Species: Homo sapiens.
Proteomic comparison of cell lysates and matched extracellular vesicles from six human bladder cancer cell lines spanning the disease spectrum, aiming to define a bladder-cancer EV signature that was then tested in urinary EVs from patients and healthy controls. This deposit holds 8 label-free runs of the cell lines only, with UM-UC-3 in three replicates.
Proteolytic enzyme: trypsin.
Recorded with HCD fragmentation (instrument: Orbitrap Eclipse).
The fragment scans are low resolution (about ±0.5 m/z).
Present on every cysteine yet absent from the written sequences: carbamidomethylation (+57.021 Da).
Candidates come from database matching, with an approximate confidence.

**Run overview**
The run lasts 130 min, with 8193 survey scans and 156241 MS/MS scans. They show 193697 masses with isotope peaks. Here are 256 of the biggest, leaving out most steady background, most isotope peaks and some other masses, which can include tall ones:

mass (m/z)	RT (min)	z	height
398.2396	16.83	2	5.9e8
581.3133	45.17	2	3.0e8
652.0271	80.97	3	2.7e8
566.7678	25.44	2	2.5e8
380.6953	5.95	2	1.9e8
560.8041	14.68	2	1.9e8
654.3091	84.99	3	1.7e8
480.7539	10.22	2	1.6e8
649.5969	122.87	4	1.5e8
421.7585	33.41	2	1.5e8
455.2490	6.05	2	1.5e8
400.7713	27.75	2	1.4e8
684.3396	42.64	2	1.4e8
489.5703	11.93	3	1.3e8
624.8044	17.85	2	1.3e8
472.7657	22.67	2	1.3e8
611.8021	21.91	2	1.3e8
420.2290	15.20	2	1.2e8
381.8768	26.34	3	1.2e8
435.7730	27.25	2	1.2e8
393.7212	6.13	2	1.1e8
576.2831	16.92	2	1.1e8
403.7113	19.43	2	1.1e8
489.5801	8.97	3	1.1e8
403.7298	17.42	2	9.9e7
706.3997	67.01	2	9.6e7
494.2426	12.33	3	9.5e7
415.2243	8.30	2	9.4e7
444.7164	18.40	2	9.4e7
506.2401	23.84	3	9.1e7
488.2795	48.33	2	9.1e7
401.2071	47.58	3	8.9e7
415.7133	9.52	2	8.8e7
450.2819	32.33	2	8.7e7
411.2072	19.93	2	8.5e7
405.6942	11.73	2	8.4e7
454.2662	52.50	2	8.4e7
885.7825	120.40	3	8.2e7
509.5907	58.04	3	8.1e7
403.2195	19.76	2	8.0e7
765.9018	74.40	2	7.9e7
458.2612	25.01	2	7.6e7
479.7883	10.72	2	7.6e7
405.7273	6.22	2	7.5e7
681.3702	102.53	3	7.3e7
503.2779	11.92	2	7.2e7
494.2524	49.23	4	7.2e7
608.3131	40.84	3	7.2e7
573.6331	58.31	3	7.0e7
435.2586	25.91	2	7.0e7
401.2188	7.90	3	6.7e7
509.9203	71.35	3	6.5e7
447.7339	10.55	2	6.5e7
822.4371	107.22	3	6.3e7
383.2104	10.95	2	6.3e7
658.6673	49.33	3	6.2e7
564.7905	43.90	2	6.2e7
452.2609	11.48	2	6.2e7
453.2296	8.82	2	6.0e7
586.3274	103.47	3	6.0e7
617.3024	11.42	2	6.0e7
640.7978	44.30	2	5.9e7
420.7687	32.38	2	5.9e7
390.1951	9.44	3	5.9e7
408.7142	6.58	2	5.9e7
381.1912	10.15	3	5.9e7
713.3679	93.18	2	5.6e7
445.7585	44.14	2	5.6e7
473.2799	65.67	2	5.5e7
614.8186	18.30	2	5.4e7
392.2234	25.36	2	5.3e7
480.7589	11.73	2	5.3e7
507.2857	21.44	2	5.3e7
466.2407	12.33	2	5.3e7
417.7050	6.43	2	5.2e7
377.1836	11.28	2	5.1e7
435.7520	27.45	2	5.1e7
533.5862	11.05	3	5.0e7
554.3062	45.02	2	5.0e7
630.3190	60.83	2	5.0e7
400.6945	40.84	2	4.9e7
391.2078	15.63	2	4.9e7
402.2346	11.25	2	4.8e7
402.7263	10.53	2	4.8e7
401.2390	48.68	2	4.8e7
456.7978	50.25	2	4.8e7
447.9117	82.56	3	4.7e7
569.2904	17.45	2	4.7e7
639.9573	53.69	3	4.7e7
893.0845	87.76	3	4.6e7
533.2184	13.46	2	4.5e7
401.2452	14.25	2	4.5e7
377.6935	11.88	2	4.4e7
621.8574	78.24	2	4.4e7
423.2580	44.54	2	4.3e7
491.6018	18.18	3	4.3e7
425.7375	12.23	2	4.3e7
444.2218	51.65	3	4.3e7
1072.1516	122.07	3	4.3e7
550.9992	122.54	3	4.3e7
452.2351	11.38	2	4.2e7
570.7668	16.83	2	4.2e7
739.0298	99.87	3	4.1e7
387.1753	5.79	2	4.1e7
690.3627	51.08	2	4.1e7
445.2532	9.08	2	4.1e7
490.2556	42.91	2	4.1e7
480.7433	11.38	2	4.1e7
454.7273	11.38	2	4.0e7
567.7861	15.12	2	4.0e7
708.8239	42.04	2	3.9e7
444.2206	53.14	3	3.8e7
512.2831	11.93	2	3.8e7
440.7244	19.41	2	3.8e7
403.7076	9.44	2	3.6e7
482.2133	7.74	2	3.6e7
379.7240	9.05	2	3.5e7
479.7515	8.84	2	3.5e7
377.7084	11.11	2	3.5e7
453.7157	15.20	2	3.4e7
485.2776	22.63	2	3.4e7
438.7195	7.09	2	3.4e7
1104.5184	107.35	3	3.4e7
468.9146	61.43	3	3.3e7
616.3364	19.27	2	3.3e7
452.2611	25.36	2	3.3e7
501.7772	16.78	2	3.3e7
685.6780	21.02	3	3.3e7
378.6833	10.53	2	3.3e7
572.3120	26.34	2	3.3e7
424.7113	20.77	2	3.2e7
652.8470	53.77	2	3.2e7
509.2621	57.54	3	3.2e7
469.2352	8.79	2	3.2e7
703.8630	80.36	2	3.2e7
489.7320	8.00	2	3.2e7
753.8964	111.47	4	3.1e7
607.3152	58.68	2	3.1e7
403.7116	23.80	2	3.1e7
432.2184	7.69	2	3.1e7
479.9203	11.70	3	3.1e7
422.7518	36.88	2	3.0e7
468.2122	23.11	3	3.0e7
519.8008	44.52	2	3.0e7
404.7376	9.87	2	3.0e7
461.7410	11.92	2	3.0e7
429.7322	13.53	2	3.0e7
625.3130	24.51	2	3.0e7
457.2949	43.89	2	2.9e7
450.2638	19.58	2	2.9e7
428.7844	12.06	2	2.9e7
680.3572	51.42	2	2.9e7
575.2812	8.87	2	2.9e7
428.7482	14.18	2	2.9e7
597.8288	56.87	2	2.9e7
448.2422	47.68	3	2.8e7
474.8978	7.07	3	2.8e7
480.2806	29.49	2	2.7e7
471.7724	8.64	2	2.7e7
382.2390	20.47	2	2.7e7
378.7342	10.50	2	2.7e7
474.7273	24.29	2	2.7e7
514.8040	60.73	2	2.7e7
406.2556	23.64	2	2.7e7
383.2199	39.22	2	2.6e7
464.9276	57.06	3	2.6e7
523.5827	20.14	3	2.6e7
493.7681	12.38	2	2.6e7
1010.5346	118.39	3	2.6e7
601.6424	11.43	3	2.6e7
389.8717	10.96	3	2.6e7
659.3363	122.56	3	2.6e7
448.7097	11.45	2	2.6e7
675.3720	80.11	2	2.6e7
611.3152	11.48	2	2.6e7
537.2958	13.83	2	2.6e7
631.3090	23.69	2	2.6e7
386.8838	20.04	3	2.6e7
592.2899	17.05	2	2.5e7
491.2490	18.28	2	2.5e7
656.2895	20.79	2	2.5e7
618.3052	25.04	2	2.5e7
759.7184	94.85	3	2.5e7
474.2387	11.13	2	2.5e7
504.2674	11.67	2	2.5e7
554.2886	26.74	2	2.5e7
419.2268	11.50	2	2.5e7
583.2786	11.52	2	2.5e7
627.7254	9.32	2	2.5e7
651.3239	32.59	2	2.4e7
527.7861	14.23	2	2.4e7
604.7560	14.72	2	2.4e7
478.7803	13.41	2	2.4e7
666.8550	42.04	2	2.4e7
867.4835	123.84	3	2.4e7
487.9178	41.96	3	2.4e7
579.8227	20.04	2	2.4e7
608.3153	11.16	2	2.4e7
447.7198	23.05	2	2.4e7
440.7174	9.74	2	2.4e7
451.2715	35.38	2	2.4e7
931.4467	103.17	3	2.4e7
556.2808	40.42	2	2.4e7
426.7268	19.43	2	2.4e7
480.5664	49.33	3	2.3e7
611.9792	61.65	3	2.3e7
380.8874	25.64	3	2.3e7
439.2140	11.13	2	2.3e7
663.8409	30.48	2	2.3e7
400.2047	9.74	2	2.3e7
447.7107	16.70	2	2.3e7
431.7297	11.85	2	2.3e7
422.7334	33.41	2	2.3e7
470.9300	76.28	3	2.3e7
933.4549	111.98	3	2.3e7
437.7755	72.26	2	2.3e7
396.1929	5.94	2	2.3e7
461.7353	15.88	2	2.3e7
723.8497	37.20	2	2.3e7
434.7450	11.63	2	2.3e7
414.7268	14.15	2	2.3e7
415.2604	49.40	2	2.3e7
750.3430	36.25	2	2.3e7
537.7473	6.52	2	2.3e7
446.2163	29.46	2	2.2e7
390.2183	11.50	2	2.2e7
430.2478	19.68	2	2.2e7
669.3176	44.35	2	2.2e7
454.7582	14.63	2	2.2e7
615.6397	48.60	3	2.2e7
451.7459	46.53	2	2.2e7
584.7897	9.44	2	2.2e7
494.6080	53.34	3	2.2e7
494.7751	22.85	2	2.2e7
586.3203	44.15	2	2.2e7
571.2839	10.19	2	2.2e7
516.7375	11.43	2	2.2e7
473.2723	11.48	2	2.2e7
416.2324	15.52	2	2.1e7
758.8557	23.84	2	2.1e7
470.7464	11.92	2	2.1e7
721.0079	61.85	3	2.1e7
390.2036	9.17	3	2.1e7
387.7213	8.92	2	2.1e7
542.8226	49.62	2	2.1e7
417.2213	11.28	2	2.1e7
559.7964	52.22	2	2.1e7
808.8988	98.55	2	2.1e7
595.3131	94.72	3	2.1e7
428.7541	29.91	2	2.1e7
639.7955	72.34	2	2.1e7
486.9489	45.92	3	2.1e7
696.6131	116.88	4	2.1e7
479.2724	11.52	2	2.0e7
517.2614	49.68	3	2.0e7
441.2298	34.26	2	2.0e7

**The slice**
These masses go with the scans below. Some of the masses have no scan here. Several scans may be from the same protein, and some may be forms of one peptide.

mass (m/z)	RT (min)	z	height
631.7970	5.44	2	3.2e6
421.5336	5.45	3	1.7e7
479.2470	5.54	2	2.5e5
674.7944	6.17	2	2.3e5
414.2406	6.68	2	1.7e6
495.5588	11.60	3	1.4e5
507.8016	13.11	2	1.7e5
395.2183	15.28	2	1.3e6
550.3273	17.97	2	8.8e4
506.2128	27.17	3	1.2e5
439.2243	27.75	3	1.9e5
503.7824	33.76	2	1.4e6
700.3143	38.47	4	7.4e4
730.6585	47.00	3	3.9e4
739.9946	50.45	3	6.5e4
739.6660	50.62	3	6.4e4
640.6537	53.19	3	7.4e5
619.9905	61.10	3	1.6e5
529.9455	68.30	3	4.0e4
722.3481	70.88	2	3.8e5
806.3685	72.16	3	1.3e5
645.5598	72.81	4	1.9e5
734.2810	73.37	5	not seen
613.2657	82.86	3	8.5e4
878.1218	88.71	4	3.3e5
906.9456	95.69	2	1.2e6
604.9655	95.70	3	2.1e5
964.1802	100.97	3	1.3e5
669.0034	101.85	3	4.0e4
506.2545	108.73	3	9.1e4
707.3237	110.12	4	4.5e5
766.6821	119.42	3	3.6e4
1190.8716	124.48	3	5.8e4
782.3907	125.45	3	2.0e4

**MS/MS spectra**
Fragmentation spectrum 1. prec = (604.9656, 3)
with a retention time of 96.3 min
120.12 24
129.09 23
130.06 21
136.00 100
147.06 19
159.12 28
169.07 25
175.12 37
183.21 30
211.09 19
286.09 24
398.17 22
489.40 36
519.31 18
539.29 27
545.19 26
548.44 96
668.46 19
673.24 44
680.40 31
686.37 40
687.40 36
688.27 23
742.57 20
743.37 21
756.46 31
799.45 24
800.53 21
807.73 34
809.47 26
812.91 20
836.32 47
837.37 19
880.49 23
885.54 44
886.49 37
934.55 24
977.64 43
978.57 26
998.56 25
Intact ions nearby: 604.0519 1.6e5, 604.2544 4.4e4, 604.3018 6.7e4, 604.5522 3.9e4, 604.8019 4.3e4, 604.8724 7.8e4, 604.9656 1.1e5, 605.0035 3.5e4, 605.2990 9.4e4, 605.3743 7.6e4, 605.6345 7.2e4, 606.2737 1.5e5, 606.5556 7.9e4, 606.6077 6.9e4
Interpretation: DPANFQYPAESVLAYK 99%
From: NAD(P)H dehydrogenase [quinone] 1 (NQO1, P15559)
Peak labels: 120.12 [F immonium], 129.09 [y1-H2O], 136.00 [Y immonium], 147.06 [y1], 398.17 [b4], 489.40 [y9^2], 545.19 [b5], 673.24 [b6], 680.40 [y6], 743.37 [b14-H2O^2], 809.47 [y7], 836.32 [b7], 837.37 [b7 M+1], 880.49 [y8], 977.64 [y9], 978.57 [y9 M+1]

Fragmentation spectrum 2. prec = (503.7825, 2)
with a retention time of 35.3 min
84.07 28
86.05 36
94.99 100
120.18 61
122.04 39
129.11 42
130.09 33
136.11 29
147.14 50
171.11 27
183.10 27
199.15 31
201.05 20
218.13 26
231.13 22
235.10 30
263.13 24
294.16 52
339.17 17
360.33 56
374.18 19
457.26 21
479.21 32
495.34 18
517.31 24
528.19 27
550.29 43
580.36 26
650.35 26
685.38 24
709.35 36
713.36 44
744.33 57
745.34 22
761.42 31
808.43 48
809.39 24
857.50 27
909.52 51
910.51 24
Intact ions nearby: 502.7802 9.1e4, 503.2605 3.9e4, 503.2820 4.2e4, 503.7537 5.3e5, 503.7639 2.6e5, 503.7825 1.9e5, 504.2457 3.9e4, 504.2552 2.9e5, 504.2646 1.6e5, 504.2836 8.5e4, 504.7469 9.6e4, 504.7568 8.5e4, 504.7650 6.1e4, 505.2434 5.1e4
Interpretation: VVVETFANK 95%
From: RanBP2-like and GRIP domain-containing protein 3 (RGPD3, A6NKT7) (or a close relative)
Peak labels: 120.18 [F immonium], 129.11 [y1-H2O], 147.14 [y1], 171.11 [a2], 199.15 [b2], 479.21 [y4], 528.19 [b5], 580.36 [y5], 709.35 [y6], 808.43 [y7], 809.39 [y7 M+1]

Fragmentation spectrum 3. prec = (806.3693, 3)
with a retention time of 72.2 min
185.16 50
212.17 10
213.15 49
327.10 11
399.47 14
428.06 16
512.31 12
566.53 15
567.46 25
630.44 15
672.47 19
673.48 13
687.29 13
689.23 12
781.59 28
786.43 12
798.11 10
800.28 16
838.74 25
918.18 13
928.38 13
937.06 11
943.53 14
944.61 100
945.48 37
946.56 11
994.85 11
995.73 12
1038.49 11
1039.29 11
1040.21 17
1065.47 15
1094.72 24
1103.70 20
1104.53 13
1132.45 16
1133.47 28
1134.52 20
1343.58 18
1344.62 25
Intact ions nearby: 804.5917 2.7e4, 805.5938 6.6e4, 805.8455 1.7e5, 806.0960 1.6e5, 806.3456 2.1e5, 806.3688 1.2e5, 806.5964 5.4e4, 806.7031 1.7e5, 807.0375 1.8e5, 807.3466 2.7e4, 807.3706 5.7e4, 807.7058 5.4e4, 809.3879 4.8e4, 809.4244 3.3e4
Interpretation: VLESTPNN(deam)GYLYHQIGCCYK 85%; alternatively VLESTPN(deam)NGYLYHQIGCCYK 10%
From: Interferon-induced protein with tetratricopeptide repeats 3 (IFIT3, O14879)
Peak labels for the leading candidate: 185.16 [a2], 213.15 [b2], 512.31 [b5-H2O], 687.29 [y5], 781.59 [y12^2], 800.28 [y6], 838.74 [y13^2], 928.38 [y7], 944.61 [y15^2], 994.85 [y16^2], 1038.49 [y17^2], 1065.47 [y8]

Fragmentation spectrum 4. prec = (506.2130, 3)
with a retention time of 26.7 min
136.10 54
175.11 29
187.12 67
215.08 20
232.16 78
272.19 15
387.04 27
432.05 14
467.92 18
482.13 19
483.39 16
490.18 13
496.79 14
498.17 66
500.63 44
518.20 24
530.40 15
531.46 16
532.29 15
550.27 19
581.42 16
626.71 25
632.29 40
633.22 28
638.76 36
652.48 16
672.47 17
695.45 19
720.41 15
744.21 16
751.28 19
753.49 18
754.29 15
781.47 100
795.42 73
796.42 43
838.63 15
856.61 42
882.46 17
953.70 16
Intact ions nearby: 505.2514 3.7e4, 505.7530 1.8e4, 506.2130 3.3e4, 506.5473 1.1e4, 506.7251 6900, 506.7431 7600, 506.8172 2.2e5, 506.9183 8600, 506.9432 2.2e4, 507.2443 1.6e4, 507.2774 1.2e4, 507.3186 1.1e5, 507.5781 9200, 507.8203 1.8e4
Interpretation: DRDDRDFDFCR 90%
From: SR-related and CTD-associated factor 8 (SCAF8, Q9UPN6)
Peak labels: 175.11 [y1], 272.19 [b2], 387.04 [b3 or b6^2], 467.92 [y10^3], 482.13 [y3], 518.20 [b8^2], 744.21 [y5]

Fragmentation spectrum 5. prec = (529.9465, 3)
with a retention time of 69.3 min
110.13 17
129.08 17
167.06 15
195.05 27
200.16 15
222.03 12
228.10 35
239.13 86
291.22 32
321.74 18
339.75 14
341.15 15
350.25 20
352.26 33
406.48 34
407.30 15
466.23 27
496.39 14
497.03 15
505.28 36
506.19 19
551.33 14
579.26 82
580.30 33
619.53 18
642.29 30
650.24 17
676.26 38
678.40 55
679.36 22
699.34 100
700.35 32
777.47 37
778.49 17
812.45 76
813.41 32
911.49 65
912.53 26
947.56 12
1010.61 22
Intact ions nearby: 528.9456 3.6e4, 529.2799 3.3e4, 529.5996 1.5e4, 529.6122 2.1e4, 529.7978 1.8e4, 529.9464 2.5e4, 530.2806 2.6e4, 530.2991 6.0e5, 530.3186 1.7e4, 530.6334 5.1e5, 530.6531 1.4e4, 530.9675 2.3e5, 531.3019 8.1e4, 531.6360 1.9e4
Interpretation: AIFYSACVVLGLQF 30%
From: Serine/threonine-protein kinase N1 (PKN1, Q16512), if the peptide is right
Peak labels: 167.06 [b2-H2O], 676.26 [y6]

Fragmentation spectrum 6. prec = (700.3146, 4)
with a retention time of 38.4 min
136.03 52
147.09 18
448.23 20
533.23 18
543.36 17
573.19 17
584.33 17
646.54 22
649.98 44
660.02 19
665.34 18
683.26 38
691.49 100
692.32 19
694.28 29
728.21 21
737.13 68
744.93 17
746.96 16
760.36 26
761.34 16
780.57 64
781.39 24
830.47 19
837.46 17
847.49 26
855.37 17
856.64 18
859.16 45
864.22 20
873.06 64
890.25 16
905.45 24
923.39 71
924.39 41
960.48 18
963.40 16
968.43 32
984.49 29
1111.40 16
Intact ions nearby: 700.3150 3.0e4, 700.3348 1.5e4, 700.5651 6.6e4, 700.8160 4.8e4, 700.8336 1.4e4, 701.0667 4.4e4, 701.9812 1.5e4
Interpretation: SSPHSTYYMGQSSSGGSIHSNLEQEK 90%
From: Kinase D-interacting substrate of 220 kDa (KIDINS220, Q9ULH0)
Peak labels: 136.03 [Y immonium], 147.09 [y1], 533.23 [y4], 649.98 [y12^2], 737.13 [y14^2], 760.36 [y6 or b7], 780.57 [y15^2], 830.47 [y7-NH3], 847.49 [y7], 873.06 [y17^2], 905.45 [b8-H2O], 923.39 [b8], 924.39 [b8 M+1], 984.49 [y8], 1111.40 [b10]

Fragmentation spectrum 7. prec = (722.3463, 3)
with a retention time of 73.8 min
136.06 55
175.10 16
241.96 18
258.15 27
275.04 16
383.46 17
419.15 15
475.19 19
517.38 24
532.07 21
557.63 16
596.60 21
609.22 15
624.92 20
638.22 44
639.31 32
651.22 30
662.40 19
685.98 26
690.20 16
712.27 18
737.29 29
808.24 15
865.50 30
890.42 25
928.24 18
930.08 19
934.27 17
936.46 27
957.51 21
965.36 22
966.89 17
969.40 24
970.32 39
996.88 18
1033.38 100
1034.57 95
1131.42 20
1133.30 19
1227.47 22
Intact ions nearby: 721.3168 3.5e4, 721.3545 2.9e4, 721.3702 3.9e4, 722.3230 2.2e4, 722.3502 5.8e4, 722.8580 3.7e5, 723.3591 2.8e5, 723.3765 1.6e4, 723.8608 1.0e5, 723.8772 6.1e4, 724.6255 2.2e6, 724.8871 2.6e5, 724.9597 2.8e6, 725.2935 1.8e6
Interpretation: IFHGIGSPCYPAQVYGQDR 99%
From: ATP-dependent DNA helicase Q4 (RECQL4, O94761)
Peak labels: 136.06 [Y immonium], 175.10 [y1], 475.19 [y4], 517.38 [y9^2], 557.63 [b10-H2O^2], 638.22 [y5], 651.22 [b12^2], 712.27 [b7], 737.29 [y6], 865.50 [y7], 936.46 [y8], 969.40 [b9], 1033.38 [y9]

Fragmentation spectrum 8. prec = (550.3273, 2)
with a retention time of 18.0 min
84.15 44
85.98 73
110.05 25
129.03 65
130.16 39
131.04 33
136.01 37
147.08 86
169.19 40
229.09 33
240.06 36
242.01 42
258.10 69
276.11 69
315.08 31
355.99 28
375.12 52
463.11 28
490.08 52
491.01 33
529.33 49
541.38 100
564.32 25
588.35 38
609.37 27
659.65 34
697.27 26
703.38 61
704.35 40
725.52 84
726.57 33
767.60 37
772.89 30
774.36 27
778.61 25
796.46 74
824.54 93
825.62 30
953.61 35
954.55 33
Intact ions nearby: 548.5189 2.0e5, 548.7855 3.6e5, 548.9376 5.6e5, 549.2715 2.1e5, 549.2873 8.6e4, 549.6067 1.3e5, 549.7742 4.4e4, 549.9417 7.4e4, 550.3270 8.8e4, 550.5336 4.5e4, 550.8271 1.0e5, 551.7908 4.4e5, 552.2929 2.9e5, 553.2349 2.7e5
Interpretation: RALSTPVVEK 90%
From: Transcription initiation factor IIE subunit beta (GTF2E2, P29084)
Peak labels: 85.98 [L/I immonium], 129.03 [a1 or y1-H2O], 147.08 [y1], 276.11 [y2], 375.12 [y3], 529.33 [b5], 541.38 [prec-H2O^2], 609.37 [b6-NH3], 725.52 [b7], 726.57 [b7 M+1], 824.54 [b8], 825.62 [b8 M+1], 953.61 [b9]

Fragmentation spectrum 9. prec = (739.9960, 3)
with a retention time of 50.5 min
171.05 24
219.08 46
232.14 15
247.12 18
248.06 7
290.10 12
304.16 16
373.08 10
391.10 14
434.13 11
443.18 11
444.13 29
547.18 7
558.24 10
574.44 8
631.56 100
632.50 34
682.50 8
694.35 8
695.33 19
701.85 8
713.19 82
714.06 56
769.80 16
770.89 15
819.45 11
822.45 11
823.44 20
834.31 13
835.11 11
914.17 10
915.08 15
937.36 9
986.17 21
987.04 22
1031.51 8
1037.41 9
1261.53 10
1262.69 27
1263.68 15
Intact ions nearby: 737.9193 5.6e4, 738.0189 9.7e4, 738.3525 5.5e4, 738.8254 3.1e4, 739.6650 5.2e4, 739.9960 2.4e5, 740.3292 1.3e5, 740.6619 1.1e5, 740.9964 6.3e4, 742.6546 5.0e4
Interpretation: DMGSCEIYPQTIQHNPN(deam)GR 90%; alternatively DMGSCEIYPQTIQHN(deam)PNGR 5%
From: Coatomer subunit beta' (COPB2, P35606)
Peak labels for the leading candidate: 219.08 [a2], 232.14 [y2], 247.12 [b2], 304.16 [b3], 373.08 [b4-H2O], 391.10 [b4], 444.13 [y4], 558.24 [y5], 574.44 [y10-H2O^2], 631.56 [y11^2], 695.33 [y6], 701.85 [y18^3], 713.19 [y12^2], 769.80 [y13^2], 823.44 [y7], 834.31 [y14^2], 1037.41 [y9], 1262.69 [y11], 1263.68 [y11 M+1]

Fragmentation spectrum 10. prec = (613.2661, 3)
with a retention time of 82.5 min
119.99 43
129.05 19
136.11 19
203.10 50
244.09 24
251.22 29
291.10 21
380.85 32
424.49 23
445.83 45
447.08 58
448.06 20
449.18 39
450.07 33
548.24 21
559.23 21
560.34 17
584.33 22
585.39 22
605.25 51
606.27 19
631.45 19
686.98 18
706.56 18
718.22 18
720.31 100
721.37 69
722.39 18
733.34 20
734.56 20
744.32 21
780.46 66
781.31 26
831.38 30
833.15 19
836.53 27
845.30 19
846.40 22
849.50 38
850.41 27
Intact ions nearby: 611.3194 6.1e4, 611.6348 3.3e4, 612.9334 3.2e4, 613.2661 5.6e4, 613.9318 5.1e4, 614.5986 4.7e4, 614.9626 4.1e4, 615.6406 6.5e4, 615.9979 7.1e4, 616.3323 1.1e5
Interpretation: unknown

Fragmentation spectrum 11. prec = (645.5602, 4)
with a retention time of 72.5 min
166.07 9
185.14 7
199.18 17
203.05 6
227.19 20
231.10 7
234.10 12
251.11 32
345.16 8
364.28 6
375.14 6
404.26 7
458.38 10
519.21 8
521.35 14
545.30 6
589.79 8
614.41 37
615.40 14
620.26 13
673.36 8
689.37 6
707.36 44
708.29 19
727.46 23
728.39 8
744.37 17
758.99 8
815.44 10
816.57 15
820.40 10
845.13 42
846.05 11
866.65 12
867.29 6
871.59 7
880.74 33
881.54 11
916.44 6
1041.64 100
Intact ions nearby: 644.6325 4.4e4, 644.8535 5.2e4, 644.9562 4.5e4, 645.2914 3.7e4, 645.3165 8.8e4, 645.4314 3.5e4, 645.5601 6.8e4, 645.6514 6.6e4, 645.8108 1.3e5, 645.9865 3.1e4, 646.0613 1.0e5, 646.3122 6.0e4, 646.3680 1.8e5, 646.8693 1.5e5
Interpretation: GCALADHLLHTQAQDGAISTDAEGK 90%
From: Tripeptidyl-peptidase 2 (TPP2, P29144)
Peak labels: 404.26 [y4], 519.21 [y5], 620.26 [y6], 689.37 [y7-H2O], 707.36 [y7], 708.29 [y7 M+1], 758.99 [b14^2], 816.57 [b15^2], 820.40 [y8], 845.13 [b16^2], 880.74 [b17^2]

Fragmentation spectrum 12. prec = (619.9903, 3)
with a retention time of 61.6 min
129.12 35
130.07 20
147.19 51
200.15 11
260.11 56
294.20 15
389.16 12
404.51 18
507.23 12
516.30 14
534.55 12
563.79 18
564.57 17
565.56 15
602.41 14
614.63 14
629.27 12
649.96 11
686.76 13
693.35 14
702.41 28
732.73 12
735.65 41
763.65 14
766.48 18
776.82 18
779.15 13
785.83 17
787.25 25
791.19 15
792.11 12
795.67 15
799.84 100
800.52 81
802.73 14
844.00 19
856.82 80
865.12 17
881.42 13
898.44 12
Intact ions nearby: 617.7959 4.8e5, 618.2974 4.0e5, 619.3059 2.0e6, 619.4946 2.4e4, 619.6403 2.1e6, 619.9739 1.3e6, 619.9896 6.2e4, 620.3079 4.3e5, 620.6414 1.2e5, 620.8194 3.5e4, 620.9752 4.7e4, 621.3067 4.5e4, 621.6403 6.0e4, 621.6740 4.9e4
Interpretation: EEVDVRREDLVEEIK 98%
From: Histidine--tRNA ligase, cytoplasmic (HARS1, P12081)
Peak labels: 129.12 [y1-H2O], 147.19 [y1], 260.11 [y2], 389.16 [y3], 507.23 [b8^2], 693.35 [y11^2], 735.65 [b12^2], 799.84 [b13^2], 800.52 [y13^2], 856.82 [b14^2], 865.12 [y14^2]

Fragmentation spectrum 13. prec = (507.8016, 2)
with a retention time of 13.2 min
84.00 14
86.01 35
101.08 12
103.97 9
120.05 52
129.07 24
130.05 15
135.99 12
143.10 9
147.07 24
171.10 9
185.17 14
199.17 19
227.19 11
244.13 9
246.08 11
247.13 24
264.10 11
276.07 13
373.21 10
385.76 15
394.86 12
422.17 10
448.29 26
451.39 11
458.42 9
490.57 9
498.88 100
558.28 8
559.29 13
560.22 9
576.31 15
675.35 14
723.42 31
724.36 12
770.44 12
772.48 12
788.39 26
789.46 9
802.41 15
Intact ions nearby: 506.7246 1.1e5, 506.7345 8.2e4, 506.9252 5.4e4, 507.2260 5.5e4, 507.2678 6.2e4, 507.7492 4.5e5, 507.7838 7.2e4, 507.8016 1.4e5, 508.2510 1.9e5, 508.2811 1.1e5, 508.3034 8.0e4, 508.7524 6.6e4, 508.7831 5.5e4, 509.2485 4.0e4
Interpretation: ILIEENRK 80%
Peak labels: 129.07 [y1-H2O], 147.07 [y1], 199.17 [a2], 227.19 [b2], 394.86 [y6^2], 451.39 [y7^2 or b4-H2O], 498.88 [prec-H2O^2], 675.35 [y5], 770.44 [y6-H2O], 788.39 [y6], 789.46 [y6 M+1]

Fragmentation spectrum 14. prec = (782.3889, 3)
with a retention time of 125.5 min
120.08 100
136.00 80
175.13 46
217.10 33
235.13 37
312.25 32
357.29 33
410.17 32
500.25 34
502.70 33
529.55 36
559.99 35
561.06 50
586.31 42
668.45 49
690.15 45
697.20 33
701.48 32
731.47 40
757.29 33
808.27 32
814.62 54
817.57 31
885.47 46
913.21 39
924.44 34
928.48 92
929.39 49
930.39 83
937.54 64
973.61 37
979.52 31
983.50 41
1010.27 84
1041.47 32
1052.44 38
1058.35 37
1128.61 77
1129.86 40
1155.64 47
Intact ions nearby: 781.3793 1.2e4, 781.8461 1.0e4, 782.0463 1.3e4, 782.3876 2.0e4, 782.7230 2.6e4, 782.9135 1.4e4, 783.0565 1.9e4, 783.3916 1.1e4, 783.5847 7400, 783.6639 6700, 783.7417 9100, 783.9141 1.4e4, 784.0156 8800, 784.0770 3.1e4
Interpretation: DDEQNFIQNLSLFLCTFLK 90%
From: Exportin-1 (XPO1, O14980)
Peak labels: 120.08 [F immonium], 668.45 [y5], 928.48 [y7], 929.39 [y7 M+1], 1041.47 [y8], 1058.35 [y17^2], 1128.61 [y9]

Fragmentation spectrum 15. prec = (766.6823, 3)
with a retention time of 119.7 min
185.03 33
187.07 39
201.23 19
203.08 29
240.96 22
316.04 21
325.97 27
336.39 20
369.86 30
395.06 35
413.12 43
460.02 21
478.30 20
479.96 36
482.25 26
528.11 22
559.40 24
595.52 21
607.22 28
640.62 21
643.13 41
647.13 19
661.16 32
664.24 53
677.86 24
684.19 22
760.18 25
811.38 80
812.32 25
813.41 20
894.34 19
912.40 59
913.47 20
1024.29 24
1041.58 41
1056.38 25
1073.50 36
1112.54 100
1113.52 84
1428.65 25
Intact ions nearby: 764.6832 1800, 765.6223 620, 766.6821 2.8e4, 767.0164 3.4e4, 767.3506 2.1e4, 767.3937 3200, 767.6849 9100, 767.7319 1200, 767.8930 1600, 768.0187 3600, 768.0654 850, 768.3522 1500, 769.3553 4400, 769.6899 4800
Interpretation: EEEGESPLDSLAETFWETTK 90%
From: Tripeptidyl-peptidase 2 (TPP2, P29144)
Peak labels: 240.96 [b2-H2O], 478.30 [y4], 528.11 [b10-H2O^2], 643.13 [b6-H2O], 661.16 [b6], 664.24 [y5], 811.38 [y6], 812.32 [y6 M+1], 894.34 [y7-H2O], 912.40 [y7], 913.47 [y7 M+1], 1041.58 [y8], 1073.50 [b10], 1112.54 [y9], 1113.52 [y9 M+1]

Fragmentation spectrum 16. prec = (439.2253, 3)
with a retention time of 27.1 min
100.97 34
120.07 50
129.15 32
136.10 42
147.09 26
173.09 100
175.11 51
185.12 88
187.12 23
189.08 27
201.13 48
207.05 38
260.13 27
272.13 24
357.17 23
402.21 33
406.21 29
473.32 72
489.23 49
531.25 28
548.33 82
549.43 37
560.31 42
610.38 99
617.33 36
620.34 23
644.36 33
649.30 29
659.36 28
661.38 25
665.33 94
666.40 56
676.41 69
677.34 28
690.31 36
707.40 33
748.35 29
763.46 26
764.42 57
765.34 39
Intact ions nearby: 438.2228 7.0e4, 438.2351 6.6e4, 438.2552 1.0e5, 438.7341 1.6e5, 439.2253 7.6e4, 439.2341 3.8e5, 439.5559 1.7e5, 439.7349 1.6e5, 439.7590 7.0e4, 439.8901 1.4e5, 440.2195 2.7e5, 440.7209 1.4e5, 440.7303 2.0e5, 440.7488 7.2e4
Interpretation: not identified

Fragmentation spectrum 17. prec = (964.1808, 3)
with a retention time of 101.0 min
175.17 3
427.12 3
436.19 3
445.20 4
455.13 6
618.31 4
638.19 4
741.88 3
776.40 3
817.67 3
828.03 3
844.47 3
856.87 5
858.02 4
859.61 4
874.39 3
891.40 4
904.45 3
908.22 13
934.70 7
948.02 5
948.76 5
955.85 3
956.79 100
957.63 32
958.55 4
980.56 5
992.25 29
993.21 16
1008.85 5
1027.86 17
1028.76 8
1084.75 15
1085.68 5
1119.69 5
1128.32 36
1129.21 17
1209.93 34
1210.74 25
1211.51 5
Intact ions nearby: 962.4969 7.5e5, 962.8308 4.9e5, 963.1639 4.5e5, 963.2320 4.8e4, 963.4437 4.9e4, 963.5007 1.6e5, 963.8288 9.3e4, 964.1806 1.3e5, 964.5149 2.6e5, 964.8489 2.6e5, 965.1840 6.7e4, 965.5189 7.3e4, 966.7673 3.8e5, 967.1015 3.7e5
Interpretation: no confident match

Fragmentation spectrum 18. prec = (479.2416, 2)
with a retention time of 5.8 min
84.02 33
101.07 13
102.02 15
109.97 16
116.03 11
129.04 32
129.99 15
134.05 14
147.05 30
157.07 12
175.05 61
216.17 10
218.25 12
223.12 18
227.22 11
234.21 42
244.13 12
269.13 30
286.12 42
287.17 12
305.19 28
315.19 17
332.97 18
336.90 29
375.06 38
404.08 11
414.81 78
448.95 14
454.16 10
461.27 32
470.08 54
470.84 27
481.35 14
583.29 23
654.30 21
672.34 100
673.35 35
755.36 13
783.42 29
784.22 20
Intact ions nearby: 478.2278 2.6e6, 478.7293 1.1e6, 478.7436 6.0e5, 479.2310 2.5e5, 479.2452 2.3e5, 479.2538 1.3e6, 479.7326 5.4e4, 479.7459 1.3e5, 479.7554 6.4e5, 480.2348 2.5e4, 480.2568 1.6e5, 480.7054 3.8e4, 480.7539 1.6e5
Interpretation: ERPAEAER 99%
From: Guanine nucleotide exchange factor VAV2 (VAV2, P52735)
Peak labels: 102.02 [a1], 157.07 [y1-H2O], 175.05 [y1], 269.13 [b2-NH3], 286.12 [b2], 336.90 [y6^2], 375.06 [y3], 414.81 [y7^2], 454.16 [b4], 470.08 [prec-H2O^2], 583.29 [b5], 654.30 [b6], 672.34 [y6], 673.35 [y6 M+1], 755.36 [a7], 783.42 [b7]

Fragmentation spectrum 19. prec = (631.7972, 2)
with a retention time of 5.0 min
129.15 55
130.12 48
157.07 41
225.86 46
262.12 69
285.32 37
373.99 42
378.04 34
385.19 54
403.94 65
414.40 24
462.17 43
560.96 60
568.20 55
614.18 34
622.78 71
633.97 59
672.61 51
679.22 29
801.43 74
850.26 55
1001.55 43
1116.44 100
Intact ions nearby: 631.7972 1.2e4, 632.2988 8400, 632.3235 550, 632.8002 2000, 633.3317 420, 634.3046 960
Interpretation: RKEEEEAEDK 99%
From: Calreticulin (CALR, P27797)
Peak labels: 129.15 [a1], 262.12 [y2], 285.32 [b2], 414.40 [b3], 462.17 [y4], 622.78 [prec-H2O^2], 672.61 [b5], 801.43 [b6], 1001.55 [b8], 1116.44 [b9]

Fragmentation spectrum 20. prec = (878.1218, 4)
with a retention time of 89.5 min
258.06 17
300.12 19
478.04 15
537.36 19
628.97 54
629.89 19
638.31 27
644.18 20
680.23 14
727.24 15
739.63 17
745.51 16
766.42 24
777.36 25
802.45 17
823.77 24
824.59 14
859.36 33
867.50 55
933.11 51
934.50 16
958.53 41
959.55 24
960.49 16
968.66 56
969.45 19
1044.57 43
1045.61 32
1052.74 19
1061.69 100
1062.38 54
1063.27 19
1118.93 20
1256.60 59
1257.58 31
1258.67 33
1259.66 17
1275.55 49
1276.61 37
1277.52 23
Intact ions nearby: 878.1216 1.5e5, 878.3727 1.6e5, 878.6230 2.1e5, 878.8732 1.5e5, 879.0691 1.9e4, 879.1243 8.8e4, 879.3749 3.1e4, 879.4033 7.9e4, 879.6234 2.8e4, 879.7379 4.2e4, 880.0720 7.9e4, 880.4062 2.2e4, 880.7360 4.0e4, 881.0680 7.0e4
Interpretation: IEHTYTGGVDSDLGEAMSDCDPDGPLMCHTTK 90%
From: 116 kDa U5 small nuclear ribonucleoprotein component (EFTUD2, Q15029)
Peak labels: 537.36 [b10^2], 628.97 [y11^2], 638.31 [b12^2], 644.18 [b5], 745.51 [b6], 766.42 [y13^2], 777.36 [y6], 802.45 [b7], 823.77 [b16^2 or y14^2], 859.36 [b8], 867.50 [y15^2], 933.11 [y16^2], 958.53 [b9], 959.55 [b9 M+1], 968.66 [y17^2], 1044.57 [y9], 1045.61 [y9 M+1], 1061.69 [y19^2], 1118.93 [b21-H2O^2 or b21-NH3^2], 1256.60 [y11], 1257.58 [y11 M+1], 1275.55 [b12]

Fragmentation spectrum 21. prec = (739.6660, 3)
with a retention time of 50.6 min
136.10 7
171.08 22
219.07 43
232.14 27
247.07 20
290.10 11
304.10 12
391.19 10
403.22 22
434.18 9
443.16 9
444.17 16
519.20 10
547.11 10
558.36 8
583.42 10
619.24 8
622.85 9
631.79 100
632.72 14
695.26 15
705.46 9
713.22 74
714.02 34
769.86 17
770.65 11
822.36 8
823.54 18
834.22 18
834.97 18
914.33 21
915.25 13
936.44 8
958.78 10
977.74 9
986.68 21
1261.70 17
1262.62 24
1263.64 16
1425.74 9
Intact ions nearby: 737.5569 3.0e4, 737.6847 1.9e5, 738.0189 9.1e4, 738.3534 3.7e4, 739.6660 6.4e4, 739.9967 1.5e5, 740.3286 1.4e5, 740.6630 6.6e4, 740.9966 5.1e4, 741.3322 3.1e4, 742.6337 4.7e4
Compared with scan 9, the neutral mass is about 0.99 Da lighter. Shared peaks include scan 9's b2, b3, b4, y2, y11^2, y12^2, y13^2 and y14^2.
Interpretation: DMGSCEIYPQTIQHNPNGR 99%
From: Coatomer subunit beta' (COPB2, P35606)
Peak labels: 136.10 [Y immonium], 219.07 [a2], 232.14 [y2], 247.07 [b2], 304.10 [b3], 391.19 [b4], 443.16 [y4], 519.20 [y9^2], 631.79 [y11^2], 713.22 [y12^2], 769.86 [y13^2], 822.36 [y7], 834.22 [y14^2], 914.33 [y15^2], 936.44 [b16^2], 1261.70 [y11]

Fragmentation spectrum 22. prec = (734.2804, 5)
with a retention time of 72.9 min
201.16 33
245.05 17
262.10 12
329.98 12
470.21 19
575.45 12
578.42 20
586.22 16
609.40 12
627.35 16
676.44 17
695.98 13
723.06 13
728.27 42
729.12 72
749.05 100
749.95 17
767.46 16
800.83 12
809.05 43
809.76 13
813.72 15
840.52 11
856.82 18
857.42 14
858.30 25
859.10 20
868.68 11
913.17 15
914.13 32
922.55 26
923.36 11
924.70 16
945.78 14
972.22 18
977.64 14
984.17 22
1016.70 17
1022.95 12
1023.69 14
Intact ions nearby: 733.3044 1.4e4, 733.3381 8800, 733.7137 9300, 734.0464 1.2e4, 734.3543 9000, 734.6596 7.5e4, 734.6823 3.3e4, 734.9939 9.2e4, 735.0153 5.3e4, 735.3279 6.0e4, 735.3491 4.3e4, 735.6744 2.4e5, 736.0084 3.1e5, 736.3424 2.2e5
Interpretation: DLDEMDDDDDDDDVGDHDDDHPGMEVVLHEDK 90%
From: 116 kDa U5 small nuclear ribonucleoprotein component (EFTUD2, Q15029)
Peak labels: 201.16 [a2], 245.05 [y2-NH3], 262.10 [y2], 586.22 [b5-H2O], 627.35 [y11^2], 695.98 [y12^2], 868.68 [y15^2 or y23^3], 1022.95 [y18^2]

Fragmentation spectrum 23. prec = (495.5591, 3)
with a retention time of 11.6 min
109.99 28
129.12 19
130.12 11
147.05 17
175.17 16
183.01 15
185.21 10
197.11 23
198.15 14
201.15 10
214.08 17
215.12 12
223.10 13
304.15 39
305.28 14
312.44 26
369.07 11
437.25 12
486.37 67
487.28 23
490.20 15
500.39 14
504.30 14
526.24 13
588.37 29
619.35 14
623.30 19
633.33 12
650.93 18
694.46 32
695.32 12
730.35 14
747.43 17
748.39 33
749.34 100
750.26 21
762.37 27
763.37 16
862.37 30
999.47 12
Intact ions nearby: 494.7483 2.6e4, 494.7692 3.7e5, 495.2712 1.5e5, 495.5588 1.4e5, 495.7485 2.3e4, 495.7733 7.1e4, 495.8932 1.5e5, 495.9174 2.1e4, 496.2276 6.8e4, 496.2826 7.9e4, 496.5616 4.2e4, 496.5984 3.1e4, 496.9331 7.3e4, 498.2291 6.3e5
Interpretation: PSDSVHITNDDER 99%
From: Structural maintenance of chromosomes flexible hinge domain-containing protein 1 (SMCHD1, A6NHR9)
Peak labels: 109.99 [H immonium], 175.17 [y1], 185.21 [b2], 304.15 [y2], 312.44 [b6^2], 369.07 [b4-H2O or b7^2], 486.37 [b5], 487.28 [b5 M+1], 500.39 [y8^2], 623.30 [b6], 650.93 [y11^2], 694.46 [y12^2], 749.34 [y6], 750.26 [y6 M+1], 862.37 [y7], 999.47 [y8]

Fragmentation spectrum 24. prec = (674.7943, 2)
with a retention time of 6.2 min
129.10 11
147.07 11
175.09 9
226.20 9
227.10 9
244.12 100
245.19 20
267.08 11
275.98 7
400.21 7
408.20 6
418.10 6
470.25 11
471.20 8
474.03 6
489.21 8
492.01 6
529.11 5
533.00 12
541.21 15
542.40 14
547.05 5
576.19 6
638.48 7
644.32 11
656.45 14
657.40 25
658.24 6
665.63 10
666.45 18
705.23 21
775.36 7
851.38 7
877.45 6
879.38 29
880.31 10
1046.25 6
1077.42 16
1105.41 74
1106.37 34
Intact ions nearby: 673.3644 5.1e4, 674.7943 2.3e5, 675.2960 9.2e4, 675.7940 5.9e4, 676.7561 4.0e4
Interpretation: GRSECDSSPEPK 90%
From: Serine/arginine repetitive matrix protein 2 (SRRM2, Q9UQ35)
Peak labels: 129.10 [y1-H2O], 147.07 [y1], 226.20 [y2-H2O], 244.12 [y2], 470.25 [y4], 644.32 [y6], 665.63 [prec-H2O^2], 705.23 [b6], 775.36 [b7-NH3], 851.38 [a8], 879.38 [b8], 880.31 [b8 M+1], 1077.42 [a10], 1105.41 [b10], 1106.37 [b10 M+1]

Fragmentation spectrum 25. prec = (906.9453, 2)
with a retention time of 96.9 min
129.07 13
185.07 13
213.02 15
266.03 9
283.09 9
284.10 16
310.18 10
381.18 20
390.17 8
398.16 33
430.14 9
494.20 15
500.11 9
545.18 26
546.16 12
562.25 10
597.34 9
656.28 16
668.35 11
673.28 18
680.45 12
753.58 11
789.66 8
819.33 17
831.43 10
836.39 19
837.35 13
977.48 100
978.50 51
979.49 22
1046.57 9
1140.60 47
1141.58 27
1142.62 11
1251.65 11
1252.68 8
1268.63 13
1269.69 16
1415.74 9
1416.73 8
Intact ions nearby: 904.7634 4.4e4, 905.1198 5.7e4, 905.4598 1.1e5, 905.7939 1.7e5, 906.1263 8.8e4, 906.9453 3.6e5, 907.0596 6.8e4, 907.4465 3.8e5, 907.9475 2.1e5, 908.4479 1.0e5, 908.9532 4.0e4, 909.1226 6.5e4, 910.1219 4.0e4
Same neutral mass as scan 1, in a different charge state. Recurring here: that scan's b4, b5, b6, b7, y6 and y9.
Interpretation: DPANFQYPAESVLAYK 99%
From: NAD(P)H dehydrogenase [quinone] 1 (NQO1, P15559)
Peak labels: 129.07 [y1-H2O], 185.07 [a2], 213.02 [b2], 266.03 [b3-H2O], 284.10 [b3], 310.18 [y2], 381.18 [y3], 398.16 [b4], 494.20 [y4], 545.18 [b5], 546.16 [b5 M+1], 656.28 [b6-NH3], 673.28 [b6], 680.45 [y6], 819.33 [b7-NH3], 836.39 [b7], 837.35 [b7 M+1], 977.48 [y9], 978.50 [y9 M+1], 1140.60 [y10], 1141.58 [y10 M+1], 1251.65 [y11-NH3], 1252.68 [y11-NH3 M+1], 1268.63 [y11], 1415.74 [y12], 1416.73 [y12 M+1]

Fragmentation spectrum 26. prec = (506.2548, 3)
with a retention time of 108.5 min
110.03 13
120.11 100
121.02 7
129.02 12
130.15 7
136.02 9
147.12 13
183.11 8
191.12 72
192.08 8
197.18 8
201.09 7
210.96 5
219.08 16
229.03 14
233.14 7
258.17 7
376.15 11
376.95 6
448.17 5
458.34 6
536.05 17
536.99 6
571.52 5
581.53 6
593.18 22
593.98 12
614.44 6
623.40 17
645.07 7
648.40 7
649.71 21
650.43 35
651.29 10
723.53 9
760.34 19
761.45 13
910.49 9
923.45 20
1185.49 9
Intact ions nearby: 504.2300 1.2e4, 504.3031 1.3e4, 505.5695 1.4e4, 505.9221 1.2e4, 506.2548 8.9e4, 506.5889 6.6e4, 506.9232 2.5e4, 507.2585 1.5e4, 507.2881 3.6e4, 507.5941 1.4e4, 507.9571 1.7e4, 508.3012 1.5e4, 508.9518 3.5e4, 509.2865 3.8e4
Interpretation: AFLDFYHSFLEK 99%
From: Rho guanine nucleotide exchange factor 1 (ARHGEF1, Q92888)
Peak labels: 110.03 [H immonium], 120.11 [F immonium], 129.02 [y1-H2O], 136.02 [Y immonium], 147.12 [y1], 191.12 [a2], 201.09 [b2-H2O], 219.08 [b2], 258.17 [y2-H2O], 448.17 [b7^2], 536.05 [y8^2], 593.18 [y9^2], 623.40 [y5], 649.71 [y10^2], 723.53 [y11^2], 760.34 [y6], 923.45 [y7], 1185.49 [y9]

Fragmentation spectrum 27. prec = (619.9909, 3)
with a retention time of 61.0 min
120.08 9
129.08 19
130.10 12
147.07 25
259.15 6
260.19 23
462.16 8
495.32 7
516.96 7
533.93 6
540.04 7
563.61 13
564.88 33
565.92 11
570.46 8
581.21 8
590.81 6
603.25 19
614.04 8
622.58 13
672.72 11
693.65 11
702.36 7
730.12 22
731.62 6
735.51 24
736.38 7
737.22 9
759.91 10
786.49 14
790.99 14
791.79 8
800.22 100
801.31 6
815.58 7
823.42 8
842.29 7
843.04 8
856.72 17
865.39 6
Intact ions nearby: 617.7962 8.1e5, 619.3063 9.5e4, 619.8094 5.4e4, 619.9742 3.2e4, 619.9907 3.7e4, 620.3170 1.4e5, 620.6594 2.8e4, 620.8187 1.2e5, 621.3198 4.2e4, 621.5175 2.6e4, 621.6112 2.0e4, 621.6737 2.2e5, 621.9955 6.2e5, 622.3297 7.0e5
The same precursor as scan 12. Shared peaks include that scan's b12^2, y1, y2 and y11^2.
Interpretation: EEVDVRREDLVEEIK 99%
From: Histidine--tRNA ligase, cytoplasmic (HARS1, P12081)
Peak labels: 129.08 [y1-H2O], 147.07 [y1], 259.15 [b2], 260.19 [y2], 564.88 [b9^2], 614.04 [prec-H2O^3], 693.65 [y11^2], 735.51 [b12^2], 790.99 [b13-H2O^2], 800.22 [b13^2 or y13^2]

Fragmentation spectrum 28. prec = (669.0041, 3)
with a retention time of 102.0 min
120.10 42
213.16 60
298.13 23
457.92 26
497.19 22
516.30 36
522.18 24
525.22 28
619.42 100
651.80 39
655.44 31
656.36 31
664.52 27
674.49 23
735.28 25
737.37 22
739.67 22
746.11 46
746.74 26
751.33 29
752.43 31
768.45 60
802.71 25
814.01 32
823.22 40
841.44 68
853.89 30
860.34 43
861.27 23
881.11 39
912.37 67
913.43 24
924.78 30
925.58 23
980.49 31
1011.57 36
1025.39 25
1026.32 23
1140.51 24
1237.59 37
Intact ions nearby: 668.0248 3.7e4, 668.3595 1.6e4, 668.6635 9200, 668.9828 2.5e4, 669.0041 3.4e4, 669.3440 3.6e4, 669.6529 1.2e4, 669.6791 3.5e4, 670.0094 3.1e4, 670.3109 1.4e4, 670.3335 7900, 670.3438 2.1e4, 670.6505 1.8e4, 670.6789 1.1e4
Interpretation: DKPLSGGLPDICESFLEK 90%
From: tRNA (carboxymethyluridine(34)-5-O)-methyltransferase ALKBH8 (ALKBH8, Q96BT7)
Peak labels: 120.10 [F immonium], 619.42 [y10^2], 655.44 [b7], 735.28 [b14^2 or y6-NH3], 751.33 [b8-NH3], 752.43 [y6], 768.45 [b8], 912.37 [y7], 913.43 [y7 M+1], 980.49 [b10], 1025.39 [y8], 1140.51 [y9], 1237.59 [y10]

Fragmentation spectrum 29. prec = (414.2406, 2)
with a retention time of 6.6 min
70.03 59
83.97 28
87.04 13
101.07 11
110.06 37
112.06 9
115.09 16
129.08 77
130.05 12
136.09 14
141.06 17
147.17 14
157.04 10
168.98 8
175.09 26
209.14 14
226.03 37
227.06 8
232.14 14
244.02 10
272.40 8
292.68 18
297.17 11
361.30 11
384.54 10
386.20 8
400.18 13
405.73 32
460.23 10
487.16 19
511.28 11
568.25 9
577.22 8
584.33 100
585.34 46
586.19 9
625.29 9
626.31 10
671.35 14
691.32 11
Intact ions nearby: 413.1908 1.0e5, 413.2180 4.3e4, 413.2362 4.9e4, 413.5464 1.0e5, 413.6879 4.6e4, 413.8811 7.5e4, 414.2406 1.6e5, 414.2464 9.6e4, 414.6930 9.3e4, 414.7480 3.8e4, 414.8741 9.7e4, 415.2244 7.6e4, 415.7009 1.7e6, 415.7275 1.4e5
Interpretation: GVSRSPPK 98%
From: Smad nuclear-interacting protein 1 (SNIP1, Q8TAD8)
Peak labels: 70.03 [P immonium], 129.08 [a2], 147.17 [y1], 157.04 [b2], 226.03 [b3-H2O or y2-H2O], 244.02 [b3 or y2], 292.68 [y5^2 or b6^2], 386.20 [y7^2], 400.18 [b4], 487.16 [b5], 584.33 [y5], 585.34 [y5 M+1], 671.35 [y6]

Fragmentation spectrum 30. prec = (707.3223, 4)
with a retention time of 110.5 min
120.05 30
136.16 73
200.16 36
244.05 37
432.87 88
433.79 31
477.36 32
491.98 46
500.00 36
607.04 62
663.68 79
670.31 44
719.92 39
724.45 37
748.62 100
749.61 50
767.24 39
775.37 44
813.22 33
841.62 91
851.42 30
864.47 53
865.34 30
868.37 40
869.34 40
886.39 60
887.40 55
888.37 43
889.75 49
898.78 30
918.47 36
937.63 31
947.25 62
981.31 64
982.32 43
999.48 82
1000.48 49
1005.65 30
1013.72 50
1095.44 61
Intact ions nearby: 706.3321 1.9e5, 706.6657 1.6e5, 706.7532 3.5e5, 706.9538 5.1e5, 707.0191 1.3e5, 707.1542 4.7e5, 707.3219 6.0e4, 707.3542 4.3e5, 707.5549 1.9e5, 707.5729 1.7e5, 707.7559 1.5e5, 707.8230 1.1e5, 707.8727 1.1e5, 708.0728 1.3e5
Interpretation: EIDGRDSDLLVDGDLGEYDFYEYK 60%
From: Collagen alpha-1(XI) chain (COL11A1, P12107), if the peptide is right
Peak labels: 120.05 [F immonium], 136.16 [Y immonium], 432.87 [y6^2], 864.47 [y6], 865.34 [y6 M+1]

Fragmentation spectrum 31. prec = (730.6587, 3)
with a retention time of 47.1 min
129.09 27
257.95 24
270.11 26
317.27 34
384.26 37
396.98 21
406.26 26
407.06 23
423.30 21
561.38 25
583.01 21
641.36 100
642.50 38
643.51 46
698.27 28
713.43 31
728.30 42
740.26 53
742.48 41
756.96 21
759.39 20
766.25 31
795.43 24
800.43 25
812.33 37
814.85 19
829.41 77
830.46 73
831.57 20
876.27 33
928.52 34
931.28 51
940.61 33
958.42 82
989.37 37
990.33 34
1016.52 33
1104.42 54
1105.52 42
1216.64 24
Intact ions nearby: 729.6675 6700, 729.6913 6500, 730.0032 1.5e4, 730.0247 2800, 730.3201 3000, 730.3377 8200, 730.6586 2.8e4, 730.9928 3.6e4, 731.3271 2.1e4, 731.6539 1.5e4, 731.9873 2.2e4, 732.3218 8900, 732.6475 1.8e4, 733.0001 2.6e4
Interpretation: LRNPCTSEQN(deam)CTSPFSYK 85%
From: Integrin beta-1 (ITGB1, P05556)
Peak labels: 129.09 [y1-H2O], 270.11 [b2], 384.26 [b3], 406.26 [b7-H2O^2 or y7-H2O^2], 641.36 [y5 or b5], 728.30 [y6], 742.48 [b6], 814.85 [b14-H2O^2], 829.41 [y7 or b7], 958.42 [b8], 989.37 [y8], 1104.42 [y9], 1105.52 [y9 M+1]

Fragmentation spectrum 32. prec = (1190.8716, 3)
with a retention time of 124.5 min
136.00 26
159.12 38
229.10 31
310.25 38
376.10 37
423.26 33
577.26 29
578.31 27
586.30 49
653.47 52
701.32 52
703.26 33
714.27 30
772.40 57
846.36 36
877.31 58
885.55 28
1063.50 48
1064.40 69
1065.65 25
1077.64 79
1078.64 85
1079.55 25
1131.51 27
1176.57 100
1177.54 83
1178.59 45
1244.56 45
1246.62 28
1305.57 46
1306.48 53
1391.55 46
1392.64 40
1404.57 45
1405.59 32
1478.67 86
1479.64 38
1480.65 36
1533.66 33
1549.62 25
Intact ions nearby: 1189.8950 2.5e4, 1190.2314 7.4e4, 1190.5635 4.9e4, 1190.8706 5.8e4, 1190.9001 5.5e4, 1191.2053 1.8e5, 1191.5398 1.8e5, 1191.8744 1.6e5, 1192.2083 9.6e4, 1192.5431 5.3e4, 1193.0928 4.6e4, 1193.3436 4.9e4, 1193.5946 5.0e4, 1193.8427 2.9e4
Interpretation: HYNLGEYWIEVEMEDLASFDEDLADYLYK 99%
From: DNA replication licensing factor MCM5 (MCM5, P33992)
Peak labels: 136.00 [Y immonium], 159.12 [W immonium], 310.25 [y2], 423.26 [y3], 586.30 [y4], 653.47 [b10^2], 701.32 [y5], 714.27 [b6], 772.40 [y6], 877.31 [b7], 885.55 [y7], 1063.50 [b8], 1176.57 [b9], 1177.54 [b9 M+1], 1244.56 [y10], 1305.57 [b10], 1391.55 [y11], 1392.64 [y11 M+1], 1404.57 [b11], 1405.59 [b11 M+1], 1478.67 [y12], 1479.64 [y12 M+1], 1533.66 [b12], 1549.62 [y13]

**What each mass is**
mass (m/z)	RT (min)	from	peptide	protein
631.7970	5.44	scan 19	RKEEEEAEDK	CALR
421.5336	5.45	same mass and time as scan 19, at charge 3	RKEEEEAEDK	CALR
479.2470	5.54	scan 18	ERPAEAER	VAV2
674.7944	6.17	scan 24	GRSECDSSPEPK	SRRM2
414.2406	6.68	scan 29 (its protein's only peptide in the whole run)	GVSRSPPK	SNIP1 (rests on one peptide)
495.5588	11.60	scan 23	PSDSVHITNDDER	SMCHD1
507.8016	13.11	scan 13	ILIEENRK (uncertain)	-
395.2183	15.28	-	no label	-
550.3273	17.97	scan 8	RALSTPVVEK	GTF2E2
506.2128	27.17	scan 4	DRDDRDFDFCR	SCAF8
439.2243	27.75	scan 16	no label	-
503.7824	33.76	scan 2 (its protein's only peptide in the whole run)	VVVETFANK	RGPD3 (or a close relative) (rests on one peptide)
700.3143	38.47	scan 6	SSPHSTYYMGQSSSGGSIHSNLEQEK	KIDINS220
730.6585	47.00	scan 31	LRNPCTSEQN(deam)CTSPFSYK	ITGB1
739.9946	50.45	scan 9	DMGSCEIYPQTIQHNPN(deam)GR (site uncertain)	COPB2
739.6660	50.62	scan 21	DMGSCEIYPQTIQHNPNGR	COPB2
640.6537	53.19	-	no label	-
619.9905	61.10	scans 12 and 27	EEVDVRREDLVEEIK	HARS1
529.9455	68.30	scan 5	AIFYSACVVLGLQF (only a guess)	PKN1, if the peptide is right
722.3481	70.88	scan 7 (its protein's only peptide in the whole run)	IFHGIGSPCYPAQVYGQDR	RECQL4 (rests on one peptide)
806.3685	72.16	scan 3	VLESTPNN(deam)GYLYHQIGCCYK (site uncertain)	IFIT3
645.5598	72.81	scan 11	GCALADHLLHTQAQDGAISTDAEGK	TPP2
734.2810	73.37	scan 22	DLDEMDDDDDDDDVGDHDDDHPGMEVVLHEDK	EFTUD2
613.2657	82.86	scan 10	no label	-
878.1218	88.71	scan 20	IEHTYTGGVDSDLGEAMSDCDPDGPLMCHTTK	EFTUD2
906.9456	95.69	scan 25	DPANFQYPAESVLAYK	NQO1
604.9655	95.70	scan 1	DPANFQYPAESVLAYK	NQO1
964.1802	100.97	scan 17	no label	-
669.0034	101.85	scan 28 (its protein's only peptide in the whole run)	DKPLSGGLPDICESFLEK	ALKBH8 (rests on one peptide)
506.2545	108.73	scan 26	AFLDFYHSFLEK	ARHGEF1
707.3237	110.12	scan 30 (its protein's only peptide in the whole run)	EIDGRDSDLLVDGDLGEYDFYEYK (uncertain)	COL11A1, if the peptide is right (rests on one peptide)
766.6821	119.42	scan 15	EEEGESPLDSLAETFWETTK	TPP2
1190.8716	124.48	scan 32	HYNLGEYWIEVEMEDLASFDEDLADYLYK	MCM5
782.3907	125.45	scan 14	DDEQNFIQNLSLFLCTFLK	XPO1

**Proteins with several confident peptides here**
- Scans 11 and 15: 2 peptides of Tripeptidyl-peptidase 2 (TPP2, P29144). These scans cover residues 1128-1172 of its 1249 residues.
- Scans 20 and 22: 2 peptides of 116 kDa U5 small nuclear ribonucleoprotein component (EFTUD2, Q15029). These scans cover residues 32-63 and 449-480 of its 972 residues.